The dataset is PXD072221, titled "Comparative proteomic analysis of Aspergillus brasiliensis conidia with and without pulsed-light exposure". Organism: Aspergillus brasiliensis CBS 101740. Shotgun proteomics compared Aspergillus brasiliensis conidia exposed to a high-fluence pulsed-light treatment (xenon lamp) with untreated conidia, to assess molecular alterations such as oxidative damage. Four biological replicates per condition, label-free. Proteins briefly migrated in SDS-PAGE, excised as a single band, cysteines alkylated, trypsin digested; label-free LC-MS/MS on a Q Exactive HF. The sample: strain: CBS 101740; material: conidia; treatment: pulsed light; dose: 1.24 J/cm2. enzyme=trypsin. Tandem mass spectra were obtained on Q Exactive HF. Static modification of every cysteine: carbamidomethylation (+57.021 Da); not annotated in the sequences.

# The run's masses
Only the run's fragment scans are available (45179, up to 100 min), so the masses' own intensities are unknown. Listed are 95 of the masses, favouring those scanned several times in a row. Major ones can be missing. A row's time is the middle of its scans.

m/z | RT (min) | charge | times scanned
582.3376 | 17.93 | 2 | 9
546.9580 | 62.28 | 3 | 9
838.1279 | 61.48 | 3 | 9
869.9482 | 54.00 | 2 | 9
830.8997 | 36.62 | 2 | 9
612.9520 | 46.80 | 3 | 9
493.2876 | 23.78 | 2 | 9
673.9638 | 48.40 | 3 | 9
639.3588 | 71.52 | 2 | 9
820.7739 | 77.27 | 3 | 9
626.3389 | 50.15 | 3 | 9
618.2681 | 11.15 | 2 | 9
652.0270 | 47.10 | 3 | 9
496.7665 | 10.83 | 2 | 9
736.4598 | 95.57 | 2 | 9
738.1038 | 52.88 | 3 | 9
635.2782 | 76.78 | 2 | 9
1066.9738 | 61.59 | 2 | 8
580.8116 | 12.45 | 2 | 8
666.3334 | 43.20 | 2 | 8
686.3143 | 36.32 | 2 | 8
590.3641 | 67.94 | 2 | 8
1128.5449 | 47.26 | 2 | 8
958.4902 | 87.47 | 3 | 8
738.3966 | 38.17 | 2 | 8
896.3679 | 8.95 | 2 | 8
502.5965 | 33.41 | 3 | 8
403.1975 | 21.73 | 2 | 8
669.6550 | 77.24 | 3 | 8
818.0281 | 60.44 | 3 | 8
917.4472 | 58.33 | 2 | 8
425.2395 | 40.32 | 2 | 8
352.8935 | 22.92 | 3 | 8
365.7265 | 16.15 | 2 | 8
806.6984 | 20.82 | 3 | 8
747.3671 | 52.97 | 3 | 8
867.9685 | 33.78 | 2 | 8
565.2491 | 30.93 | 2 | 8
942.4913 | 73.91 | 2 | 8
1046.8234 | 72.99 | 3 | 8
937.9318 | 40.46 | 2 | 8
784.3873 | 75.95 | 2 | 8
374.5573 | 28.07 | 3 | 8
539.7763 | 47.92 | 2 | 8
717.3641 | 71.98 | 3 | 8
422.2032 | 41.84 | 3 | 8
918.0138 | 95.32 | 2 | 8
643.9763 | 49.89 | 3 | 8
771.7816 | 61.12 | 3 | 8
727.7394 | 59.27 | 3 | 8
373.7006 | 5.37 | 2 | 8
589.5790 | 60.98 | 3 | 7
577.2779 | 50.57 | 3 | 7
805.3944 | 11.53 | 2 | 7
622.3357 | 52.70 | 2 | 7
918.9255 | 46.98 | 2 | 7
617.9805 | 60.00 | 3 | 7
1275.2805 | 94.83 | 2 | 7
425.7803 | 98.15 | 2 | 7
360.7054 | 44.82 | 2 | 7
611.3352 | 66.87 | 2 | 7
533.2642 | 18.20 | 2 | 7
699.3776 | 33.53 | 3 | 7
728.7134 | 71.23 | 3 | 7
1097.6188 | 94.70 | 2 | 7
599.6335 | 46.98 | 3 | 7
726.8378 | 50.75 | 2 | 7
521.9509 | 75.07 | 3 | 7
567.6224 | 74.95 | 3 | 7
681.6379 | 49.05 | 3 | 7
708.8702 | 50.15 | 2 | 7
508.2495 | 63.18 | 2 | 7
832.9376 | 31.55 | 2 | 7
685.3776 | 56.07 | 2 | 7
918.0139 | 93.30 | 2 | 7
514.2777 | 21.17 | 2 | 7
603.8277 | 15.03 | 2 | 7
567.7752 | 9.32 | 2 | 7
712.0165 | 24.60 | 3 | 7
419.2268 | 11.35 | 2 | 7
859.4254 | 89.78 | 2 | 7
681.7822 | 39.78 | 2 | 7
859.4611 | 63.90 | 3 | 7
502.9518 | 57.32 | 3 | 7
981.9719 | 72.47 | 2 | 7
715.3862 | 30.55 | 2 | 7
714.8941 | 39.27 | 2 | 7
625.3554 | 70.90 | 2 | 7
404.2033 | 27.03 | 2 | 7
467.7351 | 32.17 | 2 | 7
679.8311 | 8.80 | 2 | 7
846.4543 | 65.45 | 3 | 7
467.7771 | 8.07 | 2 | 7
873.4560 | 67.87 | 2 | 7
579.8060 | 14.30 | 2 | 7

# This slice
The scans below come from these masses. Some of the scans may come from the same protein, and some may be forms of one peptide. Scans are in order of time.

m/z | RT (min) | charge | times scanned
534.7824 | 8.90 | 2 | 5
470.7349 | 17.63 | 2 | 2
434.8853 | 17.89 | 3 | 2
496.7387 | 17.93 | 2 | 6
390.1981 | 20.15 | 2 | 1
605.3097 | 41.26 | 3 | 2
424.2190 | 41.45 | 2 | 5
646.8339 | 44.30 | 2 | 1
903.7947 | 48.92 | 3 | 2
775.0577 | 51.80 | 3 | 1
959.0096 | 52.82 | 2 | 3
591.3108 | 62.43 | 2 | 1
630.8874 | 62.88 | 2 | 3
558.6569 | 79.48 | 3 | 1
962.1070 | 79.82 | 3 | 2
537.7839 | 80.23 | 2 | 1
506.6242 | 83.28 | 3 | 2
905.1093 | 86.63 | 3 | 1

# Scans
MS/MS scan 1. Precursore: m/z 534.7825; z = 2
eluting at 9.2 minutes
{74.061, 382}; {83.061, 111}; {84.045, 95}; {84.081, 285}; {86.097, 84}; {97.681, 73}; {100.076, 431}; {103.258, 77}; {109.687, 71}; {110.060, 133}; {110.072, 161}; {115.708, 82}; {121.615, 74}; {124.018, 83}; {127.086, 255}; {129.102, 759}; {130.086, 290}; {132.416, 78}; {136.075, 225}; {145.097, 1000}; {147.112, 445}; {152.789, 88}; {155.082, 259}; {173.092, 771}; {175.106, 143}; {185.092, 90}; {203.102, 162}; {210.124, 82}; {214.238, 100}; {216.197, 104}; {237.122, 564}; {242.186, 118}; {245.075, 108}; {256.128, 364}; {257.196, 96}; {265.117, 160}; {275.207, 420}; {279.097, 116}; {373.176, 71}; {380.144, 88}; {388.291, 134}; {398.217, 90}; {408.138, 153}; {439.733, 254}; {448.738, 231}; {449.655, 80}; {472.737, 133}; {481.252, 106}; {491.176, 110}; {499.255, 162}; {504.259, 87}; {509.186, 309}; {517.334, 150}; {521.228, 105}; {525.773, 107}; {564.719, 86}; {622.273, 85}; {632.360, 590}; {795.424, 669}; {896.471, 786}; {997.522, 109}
Possible sequences:
* ATTYDEIKK - firm
Matched peaks:
imm T: 74.06
imm E-H2O: 84.05
imm K-NH3: 84.08
imm L/I: 86.10
y1-H2O: 129.10
y1-NH3: 130.09
imm Y: 136.08
a2: 145.10
y1: 147.11
b2-H2O: 155.08
b2: 173.09
internal TT-CO: 175.11
internal TT-H2O: 185.09
internal TT: 203.10
internal TY-CO: 237.12
internal IK: 242.19
internal DE: 245.08
b3-H2O: 256.13
y2-H2O: 257.20
internal TY: 265.12
y2: 275.21
internal YD: 279.10
internal TYD: 380.14
y3: 388.29
y6 2+: 398.22
internal YDE: 408.14
y7-H2O 2+: 439.73
y7 2+: 448.74
internal TYDE: 509.19
y4: 517.33
parent-H2O 2+: 525.77
y5: 632.36
y6: 795.42
y7: 896.47
y8: 997.52

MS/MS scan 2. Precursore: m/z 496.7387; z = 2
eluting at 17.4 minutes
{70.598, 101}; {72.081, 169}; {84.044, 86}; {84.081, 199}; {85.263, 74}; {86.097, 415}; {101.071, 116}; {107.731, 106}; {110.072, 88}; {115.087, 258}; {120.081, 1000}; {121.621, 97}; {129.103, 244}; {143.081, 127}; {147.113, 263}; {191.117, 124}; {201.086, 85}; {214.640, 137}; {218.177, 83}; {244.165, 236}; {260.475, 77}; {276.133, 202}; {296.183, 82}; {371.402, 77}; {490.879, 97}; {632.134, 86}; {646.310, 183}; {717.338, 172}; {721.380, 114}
Possible sequences:
* AGFAGEDTPK - good
Matched peaks:
imm E-H2O: 84.04
imm K-NH3: 84.08
a2: 101.07
imm F: 120.08
y1-H2O: 129.10
y1: 147.11
y2: 244.17
b3: 276.13
y6: 646.31
y7: 717.34

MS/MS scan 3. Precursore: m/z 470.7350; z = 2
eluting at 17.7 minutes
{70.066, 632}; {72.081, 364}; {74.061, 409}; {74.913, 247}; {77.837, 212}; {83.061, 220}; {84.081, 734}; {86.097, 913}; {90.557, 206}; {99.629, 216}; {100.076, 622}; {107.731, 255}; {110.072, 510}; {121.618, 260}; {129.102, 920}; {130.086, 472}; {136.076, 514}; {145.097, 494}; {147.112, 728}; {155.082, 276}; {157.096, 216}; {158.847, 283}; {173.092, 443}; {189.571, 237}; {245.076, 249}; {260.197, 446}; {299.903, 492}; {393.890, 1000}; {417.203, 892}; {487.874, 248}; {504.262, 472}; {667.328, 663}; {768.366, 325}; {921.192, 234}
Relative to scan 1, the neutral mass is about 128.10 Da lighter. Recurring here: that scan's b2 and y1. Moved by the same mass: that scan's y3 to 260.20 (y2 here), y5 to 504.26 (y4 here), y6 to 667.33 (y5 here), y7 to 768.37 (y6 here).
Possible sequences:
* ATTYDEIK - firm
Matched peaks:
imm T: 74.06
imm K-NH3: 84.08
imm L/I: 86.10
y1-H2O: 129.10
y1-NH3: 130.09
imm Y: 136.08
a2: 145.10
y1: 147.11
b2-H2O: 155.08
b2: 173.09
y2: 260.20
y4: 504.26
y5: 667.33
y6: 768.37

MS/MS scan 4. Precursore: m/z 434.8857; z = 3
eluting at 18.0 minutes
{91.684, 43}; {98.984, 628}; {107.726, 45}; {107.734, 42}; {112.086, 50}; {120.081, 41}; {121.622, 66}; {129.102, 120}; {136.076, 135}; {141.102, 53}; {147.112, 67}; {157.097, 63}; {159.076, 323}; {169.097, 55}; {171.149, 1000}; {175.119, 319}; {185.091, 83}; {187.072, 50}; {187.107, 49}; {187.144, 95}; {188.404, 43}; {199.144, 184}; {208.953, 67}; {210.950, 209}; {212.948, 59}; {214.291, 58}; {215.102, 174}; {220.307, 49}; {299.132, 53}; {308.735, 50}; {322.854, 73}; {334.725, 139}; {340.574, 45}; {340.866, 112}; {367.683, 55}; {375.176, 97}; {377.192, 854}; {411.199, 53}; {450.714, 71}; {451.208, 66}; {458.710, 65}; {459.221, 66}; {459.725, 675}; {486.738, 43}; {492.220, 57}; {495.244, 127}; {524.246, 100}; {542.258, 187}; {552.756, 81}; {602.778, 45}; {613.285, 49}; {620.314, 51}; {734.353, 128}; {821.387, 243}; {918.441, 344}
Possible sequences:
* VVDAPSNKDW(+15.99)R - good
Matched peaks:
imm R-NH3: 112.09
internal AP-CO: 141.10
internal PS-CO: 157.10
internal DA-CO: 159.08
internal AP: 169.10
a2: 171.15
y1: 175.12
internal PS: 185.09
internal DA: 187.07
internal VD-CO: 187.11
b2: 199.14
internal VD: 215.10
internal PSN: 299.13
y5 2+: 367.68
y2: 377.19
y6 2+: 411.20
y7-H2O 2+: 450.71
y7-NH3 2+: 451.21
y7 2+: 459.73
y3: 492.22
y8 2+: 495.24
internal PSNKD: 542.26
y9 2+: 552.76
y4: 620.31
y5: 734.35
y6: 821.39
y7: 918.44

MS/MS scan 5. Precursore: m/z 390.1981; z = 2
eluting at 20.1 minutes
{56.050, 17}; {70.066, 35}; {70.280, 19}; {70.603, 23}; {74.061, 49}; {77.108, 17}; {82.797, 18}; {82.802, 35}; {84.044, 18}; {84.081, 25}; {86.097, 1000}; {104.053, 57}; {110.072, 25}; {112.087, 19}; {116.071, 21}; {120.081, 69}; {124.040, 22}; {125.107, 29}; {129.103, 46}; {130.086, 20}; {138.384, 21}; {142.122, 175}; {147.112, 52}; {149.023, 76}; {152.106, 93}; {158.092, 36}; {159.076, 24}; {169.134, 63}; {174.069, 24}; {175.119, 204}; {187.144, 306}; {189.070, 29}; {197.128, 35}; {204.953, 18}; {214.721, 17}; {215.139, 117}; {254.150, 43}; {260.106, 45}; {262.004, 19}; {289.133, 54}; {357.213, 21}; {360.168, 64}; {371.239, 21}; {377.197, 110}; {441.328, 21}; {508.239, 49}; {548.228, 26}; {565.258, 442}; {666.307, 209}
Possible sequences:
* LTGMAMR - firm
Matched peaks:
imm T: 74.06
imm L/I: 86.10
imm M: 104.05
imm R-NH3: 112.09
y1-NH3: 158.09
internal TG: 159.08
y1: 175.12
a2: 187.14
internal GM: 189.07
b2-H2O: 197.13
b2: 215.14
b3-H2O: 254.15
internal GMA: 260.11
y2-NH3: 289.13
y3-NH3: 360.17
y3: 377.20
y4: 508.24
y5-NH3: 548.23
y5: 565.26
y6: 666.31

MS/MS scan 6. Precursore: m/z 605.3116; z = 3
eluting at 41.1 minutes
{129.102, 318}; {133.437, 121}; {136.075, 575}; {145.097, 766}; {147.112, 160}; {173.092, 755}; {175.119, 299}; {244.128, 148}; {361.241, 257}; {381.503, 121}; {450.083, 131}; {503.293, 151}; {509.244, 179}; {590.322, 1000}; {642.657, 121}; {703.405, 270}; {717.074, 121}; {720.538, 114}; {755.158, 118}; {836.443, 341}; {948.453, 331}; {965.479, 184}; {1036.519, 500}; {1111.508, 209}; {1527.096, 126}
Possible sequences:
* GVQHSPLGGDYISSQIR - good
Matched peaks:
a2: 129.10
imm Y: 136.08
y1: 175.12
y4: 503.29
b5: 509.24
y5: 590.32
y6: 703.41
b10: 948.45
b11: 1111.51
Likely also present: TAAENDFVTLK/2 at m/z 604.81, with y1 147.11, b2 173.09, b3 244.13, y3 361.24, y7 836.44, y9 1036.52

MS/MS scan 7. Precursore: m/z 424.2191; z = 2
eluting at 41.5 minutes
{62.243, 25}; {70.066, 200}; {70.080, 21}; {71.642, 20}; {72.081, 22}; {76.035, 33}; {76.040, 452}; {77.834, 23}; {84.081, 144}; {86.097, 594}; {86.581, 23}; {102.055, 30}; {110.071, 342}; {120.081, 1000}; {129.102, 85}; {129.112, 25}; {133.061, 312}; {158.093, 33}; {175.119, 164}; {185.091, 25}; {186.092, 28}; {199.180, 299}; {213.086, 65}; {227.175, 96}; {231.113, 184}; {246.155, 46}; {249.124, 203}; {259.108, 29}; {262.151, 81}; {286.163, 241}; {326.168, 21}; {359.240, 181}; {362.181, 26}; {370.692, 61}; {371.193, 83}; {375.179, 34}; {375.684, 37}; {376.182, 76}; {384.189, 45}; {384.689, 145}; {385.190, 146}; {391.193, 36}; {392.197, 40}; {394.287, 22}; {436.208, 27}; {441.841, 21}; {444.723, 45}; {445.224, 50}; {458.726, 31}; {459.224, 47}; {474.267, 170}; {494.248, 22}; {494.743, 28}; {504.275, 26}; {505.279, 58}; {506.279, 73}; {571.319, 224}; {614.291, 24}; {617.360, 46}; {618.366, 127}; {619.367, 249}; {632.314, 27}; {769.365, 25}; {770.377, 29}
Possible sequences: unknown

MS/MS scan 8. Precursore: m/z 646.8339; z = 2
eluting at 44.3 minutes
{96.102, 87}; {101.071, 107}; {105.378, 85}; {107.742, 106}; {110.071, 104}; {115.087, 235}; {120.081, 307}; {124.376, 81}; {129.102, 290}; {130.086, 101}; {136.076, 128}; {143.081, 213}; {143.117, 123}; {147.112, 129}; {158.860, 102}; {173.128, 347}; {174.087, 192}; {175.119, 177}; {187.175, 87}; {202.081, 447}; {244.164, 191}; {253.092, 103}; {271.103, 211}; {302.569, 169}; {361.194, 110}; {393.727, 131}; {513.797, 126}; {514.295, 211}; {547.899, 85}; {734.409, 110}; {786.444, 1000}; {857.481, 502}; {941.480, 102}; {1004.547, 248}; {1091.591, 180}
Possible sequences:
* NSSFAPSNIISR - good
Matched peaks:
imm F: 120.08
a2: 174.09
y1: 175.12
b2: 202.08
b3-H2O: 271.10
y7 2+: 393.73
y7: 786.44
y8: 857.48
y9: 1004.55
y10: 1091.59

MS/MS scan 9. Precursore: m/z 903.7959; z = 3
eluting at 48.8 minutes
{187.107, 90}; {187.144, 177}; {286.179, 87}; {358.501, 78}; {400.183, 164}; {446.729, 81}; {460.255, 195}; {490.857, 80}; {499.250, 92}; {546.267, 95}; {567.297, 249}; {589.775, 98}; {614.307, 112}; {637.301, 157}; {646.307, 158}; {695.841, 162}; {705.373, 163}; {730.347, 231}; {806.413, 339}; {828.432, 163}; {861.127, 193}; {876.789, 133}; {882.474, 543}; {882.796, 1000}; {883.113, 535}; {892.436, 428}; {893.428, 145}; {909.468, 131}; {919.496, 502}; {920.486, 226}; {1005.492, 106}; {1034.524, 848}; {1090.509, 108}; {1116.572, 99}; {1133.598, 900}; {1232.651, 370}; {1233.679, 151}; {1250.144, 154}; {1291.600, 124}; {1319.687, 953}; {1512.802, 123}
Possible sequences:
* LTGM(+15.99)AM(+15.99)RVPTSNVSVVDLTCRLEK - good
Matched peaks:
internal VS: 187.11
a2: 187.14
internal PTSN: 400.18
b8 2+: 446.73
y7 2+: 460.26
internal PTSNV: 499.25
y9 2+: 567.30
b12-H2O 2+: 637.30
b12 2+: 646.31
b13 2+: 695.84
y5: 705.37
b14-H2O 2+: 730.35
y6: 806.41
b8-CH4SO: 828.43
b8: 892.44
y16 2+: 909.47
y7: 919.50
y8: 1034.52
y9-NH3: 1116.57
y9: 1133.60
y10: 1232.65
b12: 1291.60
y11: 1319.69

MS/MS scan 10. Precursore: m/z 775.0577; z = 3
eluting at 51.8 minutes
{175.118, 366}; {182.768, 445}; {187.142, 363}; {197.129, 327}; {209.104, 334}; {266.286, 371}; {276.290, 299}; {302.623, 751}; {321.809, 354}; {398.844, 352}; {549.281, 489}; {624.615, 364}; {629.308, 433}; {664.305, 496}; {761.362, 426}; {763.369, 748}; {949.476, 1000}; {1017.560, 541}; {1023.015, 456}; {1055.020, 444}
Possible sequences:
* LTGMAM(+15.99)RVPTSNVSVVDLTCR - tentative
* LTGM(+15.99)AMRVPTSNVSVVDLTCR - speculative
These differ only in where the modification sits.
Matched peaks (top candidate):
y1: 175.12
a2: 187.14
b2-H2O: 197.13
y4: 549.28
b12-H2O 2+: 629.31
y5: 664.31
y6: 763.37
y8: 949.48
y19-CH4SO 2+: 1023.02
y19 2+: 1055.02

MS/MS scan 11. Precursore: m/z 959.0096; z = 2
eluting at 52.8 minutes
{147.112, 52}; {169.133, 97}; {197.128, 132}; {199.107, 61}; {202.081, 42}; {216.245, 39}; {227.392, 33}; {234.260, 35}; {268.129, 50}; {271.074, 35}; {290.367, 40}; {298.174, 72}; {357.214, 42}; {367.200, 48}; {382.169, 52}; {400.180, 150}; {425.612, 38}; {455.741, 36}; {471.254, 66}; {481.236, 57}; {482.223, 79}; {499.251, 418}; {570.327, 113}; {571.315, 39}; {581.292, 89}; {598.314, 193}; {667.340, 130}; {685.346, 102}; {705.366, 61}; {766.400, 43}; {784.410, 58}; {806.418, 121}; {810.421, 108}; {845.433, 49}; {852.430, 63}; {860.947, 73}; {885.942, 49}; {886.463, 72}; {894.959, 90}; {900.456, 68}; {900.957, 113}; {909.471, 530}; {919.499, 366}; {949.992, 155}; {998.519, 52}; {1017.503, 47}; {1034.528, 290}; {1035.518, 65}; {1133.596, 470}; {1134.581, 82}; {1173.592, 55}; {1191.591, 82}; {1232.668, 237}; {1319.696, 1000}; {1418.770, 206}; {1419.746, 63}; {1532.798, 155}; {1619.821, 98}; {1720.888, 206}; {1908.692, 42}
Against scan 9, this peptide measures about 792.36 Da lighter. The peaks in common include scan 9's y5, y6, y7, y8, y9, y10, y11 and y16 2+. Moved by the same mass: that scan's b12 to 499.25 (b5 here).
Possible sequences:
* VPTSNVSVVDLTCRLEK - firm
Matched peaks:
y1: 147.11
a2: 169.13
b2: 197.13
internal PT: 199.11
internal SN: 202.08
b3: 298.17
b4-H2O: 367.20
internal PTSN: 400.18
a5: 471.25
b5-H2O: 481.24
b5-NH3: 482.22
b5: 499.25
b6-NH3: 581.29
b6: 598.31
b7-H2O: 667.34
b7: 685.35
y5: 705.37
b8-H2O: 766.40
b8: 784.41
y6: 806.42
y14 2+: 810.42
y15-NH3 2+: 852.43
y15 2+: 860.95
b16 2+: 885.94
y16-H2O 2+: 900.46
y16-NH3 2+: 900.96
y16 2+: 909.47
y7: 919.50
parent-H2O 2+: 949.99
b10: 998.52
y8-NH3: 1017.50
y8: 1034.53
y9: 1133.60
y10: 1232.67
y11: 1319.70
y12: 1418.77
y13: 1532.80
y14: 1619.82
y15: 1720.89

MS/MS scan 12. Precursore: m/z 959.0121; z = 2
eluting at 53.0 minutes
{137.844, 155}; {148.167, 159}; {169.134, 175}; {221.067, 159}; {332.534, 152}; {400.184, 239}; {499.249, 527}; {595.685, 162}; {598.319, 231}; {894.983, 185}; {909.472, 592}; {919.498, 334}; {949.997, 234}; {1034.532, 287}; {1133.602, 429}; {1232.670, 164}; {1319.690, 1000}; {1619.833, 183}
Same precursor as scan 11 and at about the same time. The peaks in common include scan 11's b6, y7, y8, y9, y10, y11, y14 and y16 2+.
Possible sequences:
* VPTSNVSVVDLTCRLEK - firm
Matched peaks:
a2: 169.13
internal PTSN: 400.18
b5: 499.25
b6: 598.32
y16 2+: 909.47
y7: 919.50
parent-H2O 2+: 950.00
y8: 1034.53
y9: 1133.60
y10: 1232.67
y11: 1319.69
y14: 1619.83

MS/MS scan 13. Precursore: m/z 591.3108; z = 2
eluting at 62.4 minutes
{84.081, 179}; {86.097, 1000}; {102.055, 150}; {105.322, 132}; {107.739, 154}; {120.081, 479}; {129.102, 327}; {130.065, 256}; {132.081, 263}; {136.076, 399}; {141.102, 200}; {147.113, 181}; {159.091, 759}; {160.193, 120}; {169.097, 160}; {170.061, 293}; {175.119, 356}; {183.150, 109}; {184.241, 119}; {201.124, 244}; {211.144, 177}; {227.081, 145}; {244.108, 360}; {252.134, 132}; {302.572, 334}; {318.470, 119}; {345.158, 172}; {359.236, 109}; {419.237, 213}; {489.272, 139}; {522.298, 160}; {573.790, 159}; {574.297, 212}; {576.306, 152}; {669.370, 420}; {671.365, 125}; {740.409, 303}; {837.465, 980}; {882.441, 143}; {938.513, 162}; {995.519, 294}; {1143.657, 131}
Possible sequences:
* WGTPAFYLAR - firm
Matched peaks:
imm L/I: 86.10
imm F: 120.08
imm Y: 136.08
internal PA-CO: 141.10
imm W: 159.09
internal PA: 169.10
y1: 175.12
b2: 244.11
b3: 345.16
y3: 359.24
y7 2+: 419.24
y9-H2O 2+: 489.27
y4: 522.30
y5: 669.37
y6: 740.41
y7: 837.47
y8: 938.51
y9: 995.52

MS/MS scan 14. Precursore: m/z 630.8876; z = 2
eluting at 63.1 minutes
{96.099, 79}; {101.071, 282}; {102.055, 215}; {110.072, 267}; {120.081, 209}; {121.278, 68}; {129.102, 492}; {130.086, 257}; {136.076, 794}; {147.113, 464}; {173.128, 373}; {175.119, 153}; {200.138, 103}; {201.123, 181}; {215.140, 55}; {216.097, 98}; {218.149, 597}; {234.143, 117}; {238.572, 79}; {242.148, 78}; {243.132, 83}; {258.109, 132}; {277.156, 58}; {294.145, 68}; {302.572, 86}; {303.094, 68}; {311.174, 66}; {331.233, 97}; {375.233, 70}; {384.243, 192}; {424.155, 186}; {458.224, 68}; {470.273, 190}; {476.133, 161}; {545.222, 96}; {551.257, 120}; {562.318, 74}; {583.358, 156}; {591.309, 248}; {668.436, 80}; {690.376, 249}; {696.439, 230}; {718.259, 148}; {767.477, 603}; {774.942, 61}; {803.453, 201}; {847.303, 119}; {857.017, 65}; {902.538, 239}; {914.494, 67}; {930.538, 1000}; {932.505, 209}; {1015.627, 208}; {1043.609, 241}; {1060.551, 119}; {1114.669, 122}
Possible sequences:
* RVVDLIAYIAK - firm
Matched peaks:
y1-H2O: 129.10
y1-NH3: 130.09
imm Y: 136.08
y1: 147.11
y2-H2O: 200.14
y2-NH3: 201.12
y2: 218.15
internal YI: 277.16
y3: 331.23
b7-H2O 2+: 375.23
b7 2+: 384.24
b4: 470.27
b5: 583.36
b6: 696.44
b7: 767.48
b8: 930.54
b10: 1114.67

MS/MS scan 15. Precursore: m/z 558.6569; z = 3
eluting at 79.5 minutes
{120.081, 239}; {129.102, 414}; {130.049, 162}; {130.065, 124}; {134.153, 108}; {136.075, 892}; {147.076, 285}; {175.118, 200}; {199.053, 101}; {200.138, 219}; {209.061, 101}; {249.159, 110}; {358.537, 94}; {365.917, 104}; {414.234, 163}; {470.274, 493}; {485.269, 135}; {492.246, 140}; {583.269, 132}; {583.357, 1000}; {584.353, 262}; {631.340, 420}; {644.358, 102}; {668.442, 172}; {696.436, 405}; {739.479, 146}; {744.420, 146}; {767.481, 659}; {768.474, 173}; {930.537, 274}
Relative to scan 14, this peptide measures about 413.19 Da heavier. Recurring here: scan 14's b4, b5, b6, b7 and b8. Shifted by that mass: scan 14's y2 to 631.34 (y6 here), y3 to 744.42 (y7 here).
Possible sequences:
* RVVDLIAYIAKVDAQ - firm
Matched peaks:
y1-NH3: 130.05
imm Y: 136.08
y1: 147.08
internal AK: 200.14
internal AKVD: 414.23
b4: 470.27
b5: 583.36
y6: 631.34
a6: 668.44
b6: 696.44
a7: 739.48
y7: 744.42
b7: 767.48
b8: 930.54

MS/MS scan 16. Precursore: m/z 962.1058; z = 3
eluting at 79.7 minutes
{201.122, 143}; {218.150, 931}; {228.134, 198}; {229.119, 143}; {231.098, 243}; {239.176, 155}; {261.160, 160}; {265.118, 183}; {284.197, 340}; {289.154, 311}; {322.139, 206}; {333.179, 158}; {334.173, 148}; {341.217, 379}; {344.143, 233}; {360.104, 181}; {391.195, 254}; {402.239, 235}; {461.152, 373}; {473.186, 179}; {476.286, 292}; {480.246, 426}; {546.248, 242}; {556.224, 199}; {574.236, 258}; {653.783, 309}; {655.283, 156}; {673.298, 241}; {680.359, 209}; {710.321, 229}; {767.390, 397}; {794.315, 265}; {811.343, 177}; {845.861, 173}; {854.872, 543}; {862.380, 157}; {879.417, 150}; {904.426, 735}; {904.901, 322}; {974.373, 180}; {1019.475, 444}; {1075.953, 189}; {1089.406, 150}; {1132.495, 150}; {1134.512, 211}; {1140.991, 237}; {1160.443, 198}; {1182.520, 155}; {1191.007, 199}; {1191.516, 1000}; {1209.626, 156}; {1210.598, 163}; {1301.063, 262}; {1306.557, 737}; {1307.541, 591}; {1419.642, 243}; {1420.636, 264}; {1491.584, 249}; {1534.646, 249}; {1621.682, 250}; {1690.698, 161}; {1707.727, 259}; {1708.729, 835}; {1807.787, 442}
Possible sequences:
* GILGYTEDDIVSSDLN(+0.98)GDDHSSIFDAK - firm
Matched peaks:
y2-NH3: 201.12
y2: 218.15
internal DI: 229.12
internal TE: 231.10
internal IF: 261.16
internal YT: 265.12
b3: 284.20
internal GYT: 322.14
y3: 333.18
internal LGY: 334.17
b4: 341.22
internal DDI: 344.14
internal EDD: 360.10
internal TEDD: 461.15
internal EDDI: 473.19
y4: 480.25
y12 2+: 653.78
y6: 680.36
y13 2+: 710.32
y7: 767.39
y15 2+: 811.34
y16-H2O 2+: 845.86
y16 2+: 854.87
y9: 1019.48
y20 2+: 1075.95
y10: 1134.51
y22-NH3 2+: 1182.52
y22 2+: 1191.01
y11: 1191.52
y24 2+: 1301.06
y12: 1306.56
y13: 1419.64
y13 isotope: 1420.64
y14: 1534.65
y15: 1621.68
y16-H2O: 1690.70
y16: 1708.73
y17: 1807.79

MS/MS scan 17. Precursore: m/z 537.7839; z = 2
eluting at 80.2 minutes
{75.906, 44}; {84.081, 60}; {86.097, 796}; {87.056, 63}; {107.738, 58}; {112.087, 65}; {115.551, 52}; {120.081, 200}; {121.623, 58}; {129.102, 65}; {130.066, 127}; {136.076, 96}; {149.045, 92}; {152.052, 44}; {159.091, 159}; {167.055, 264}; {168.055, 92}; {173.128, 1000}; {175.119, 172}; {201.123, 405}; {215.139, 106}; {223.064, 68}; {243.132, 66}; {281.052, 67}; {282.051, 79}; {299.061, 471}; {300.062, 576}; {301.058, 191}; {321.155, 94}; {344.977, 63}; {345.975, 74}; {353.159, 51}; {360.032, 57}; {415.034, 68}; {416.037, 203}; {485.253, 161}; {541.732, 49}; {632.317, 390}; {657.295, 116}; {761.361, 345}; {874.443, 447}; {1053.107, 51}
Possible sequences:
* SLLEFFYR - firm
Matched peaks:
imm L/I: 86.10
imm R-NH3: 112.09
imm F: 120.08
imm Y: 136.08
a2: 173.13
y1: 175.12
b2: 201.12
internal LE-CO: 215.14
internal LE: 243.13
y2-NH3: 321.16
y3: 485.25
y4: 632.32
y5: 761.36
y6: 874.44

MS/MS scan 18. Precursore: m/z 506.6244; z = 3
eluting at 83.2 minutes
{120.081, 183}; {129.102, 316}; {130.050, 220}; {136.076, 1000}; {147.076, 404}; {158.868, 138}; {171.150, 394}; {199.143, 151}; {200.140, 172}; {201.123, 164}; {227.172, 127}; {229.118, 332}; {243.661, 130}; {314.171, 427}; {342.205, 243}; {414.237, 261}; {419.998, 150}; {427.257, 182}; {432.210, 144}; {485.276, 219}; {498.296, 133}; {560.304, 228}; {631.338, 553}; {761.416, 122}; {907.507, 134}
Relative to scan 15, the neutral mass is about 156.10 Da lighter. The peaks in common include that scan's y1 and y6. Moved by the same mass: scan 15's b4 to 314.17 (b3 here), b5 to 427.26 (b4 here).
Possible sequences:
* VVDLIAYIAKVDAQ - firm
Matched peaks:
y1-NH3: 130.05
imm Y: 136.08
y1: 147.08
a2: 171.15
b2: 199.14
internal AK: 200.14
internal DL-CO: 201.12
internal DL: 229.12
b3: 314.17
internal DLI: 342.21
internal AKVD: 414.24
b4: 427.26
y4: 432.21
y5: 560.30
y6: 631.34

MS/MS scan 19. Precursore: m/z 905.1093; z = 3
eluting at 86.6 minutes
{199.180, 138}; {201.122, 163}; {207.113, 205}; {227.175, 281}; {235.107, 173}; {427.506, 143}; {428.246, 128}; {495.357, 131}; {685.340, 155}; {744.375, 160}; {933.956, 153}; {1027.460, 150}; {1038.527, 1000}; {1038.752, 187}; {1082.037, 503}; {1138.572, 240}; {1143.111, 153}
Possible sequences: unassigned

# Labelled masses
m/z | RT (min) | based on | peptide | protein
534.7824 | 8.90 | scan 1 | ATTYDEIKK | Glyceraldehyde-3-phosphate dehydrogenase (A0A1L9UKG1)
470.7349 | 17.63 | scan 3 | ATTYDEIK | Glyceraldehyde-3-phosphate dehydrogenase (A0A1L9UKG1)
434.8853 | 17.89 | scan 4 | VVDAPSNKDW(+15.99)R | Glyceraldehyde-3-phosphate dehydrogenase (A0A1L9UKG1)
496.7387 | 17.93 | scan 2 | AGFAGEDTPK | Actin-related protein 4 (A0A1L9UUU3)
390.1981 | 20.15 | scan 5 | LTGMAMR | Glyceraldehyde-3-phosphate dehydrogenase (A0A1L9UKG1)
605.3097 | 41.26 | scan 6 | GVQHSPLGGDYISSQIR | Actin-related protein 4 (A0A1L9UUU3)
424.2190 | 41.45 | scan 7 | unlabelled | -
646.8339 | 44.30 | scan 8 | NSSFAPSNIISR | ATP synthase subunit g, mitochondrial (A0A1L9US20)
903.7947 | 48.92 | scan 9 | LTGM(+15.99)AM(+15.99)RVPTSNVSVVDLTCRLEK | Glyceraldehyde-3-phosphate dehydrogenase (A0A1L9UKG1)
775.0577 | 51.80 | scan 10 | LTGMAM(+15.99)RVPTSNVSVVDLTCR (site uncertain) | Glyceraldehyde-3-phosphate dehydrogenase (A0A1L9UKG1)
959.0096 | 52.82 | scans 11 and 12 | VPTSNVSVVDLTCRLEK | Glyceraldehyde-3-phosphate dehydrogenase (A0A1L9UKG1)
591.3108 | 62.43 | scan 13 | WGTPAFYLAR | Actin-related protein 4 (A0A1L9UUU3)
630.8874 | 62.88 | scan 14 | RVVDLIAYIAK | Glyceraldehyde-3-phosphate dehydrogenase (A0A1L9UKG1)
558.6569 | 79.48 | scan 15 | RVVDLIAYIAKVDAQ | Glyceraldehyde-3-phosphate dehydrogenase (A0A1L9UKG1)
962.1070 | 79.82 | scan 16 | GILGYTEDDIVSSDLN(+0.98)GDDHSSIFDAK | Glyceraldehyde-3-phosphate dehydrogenase (A0A1L9UKG1)
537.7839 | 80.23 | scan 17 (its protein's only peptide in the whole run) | SLLEFFYR | peptide-methionine (S)-S-oxide reductase (A0A1L9UMH0) (rests on one peptide)
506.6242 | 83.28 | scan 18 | VVDLIAYIAKVDAQ | Glyceraldehyde-3-phosphate dehydrogenase (A0A1L9UKG1)
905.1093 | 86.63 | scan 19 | unlabelled | -

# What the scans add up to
- Scans 1, 3, 4, 5, 9, 10, 11, 12, 14, 15, 16 and 18: 11 peptides of Glyceraldehyde-3-phosphate dehydrogenase (ASPBRDRAFT_196232, A0A1L9UKG1). These scans cover residues 186-196, 227-259, 271-297 and 322-336 of its 336 residues.
- Scans 2, 6 and 13: 3 peptides of Actin-related protein 4 (ASPBRDRAFT_116277, A0A1L9UUU3). These scans cover residues 31-40, 166-175 and 213-229 of its 472 residues.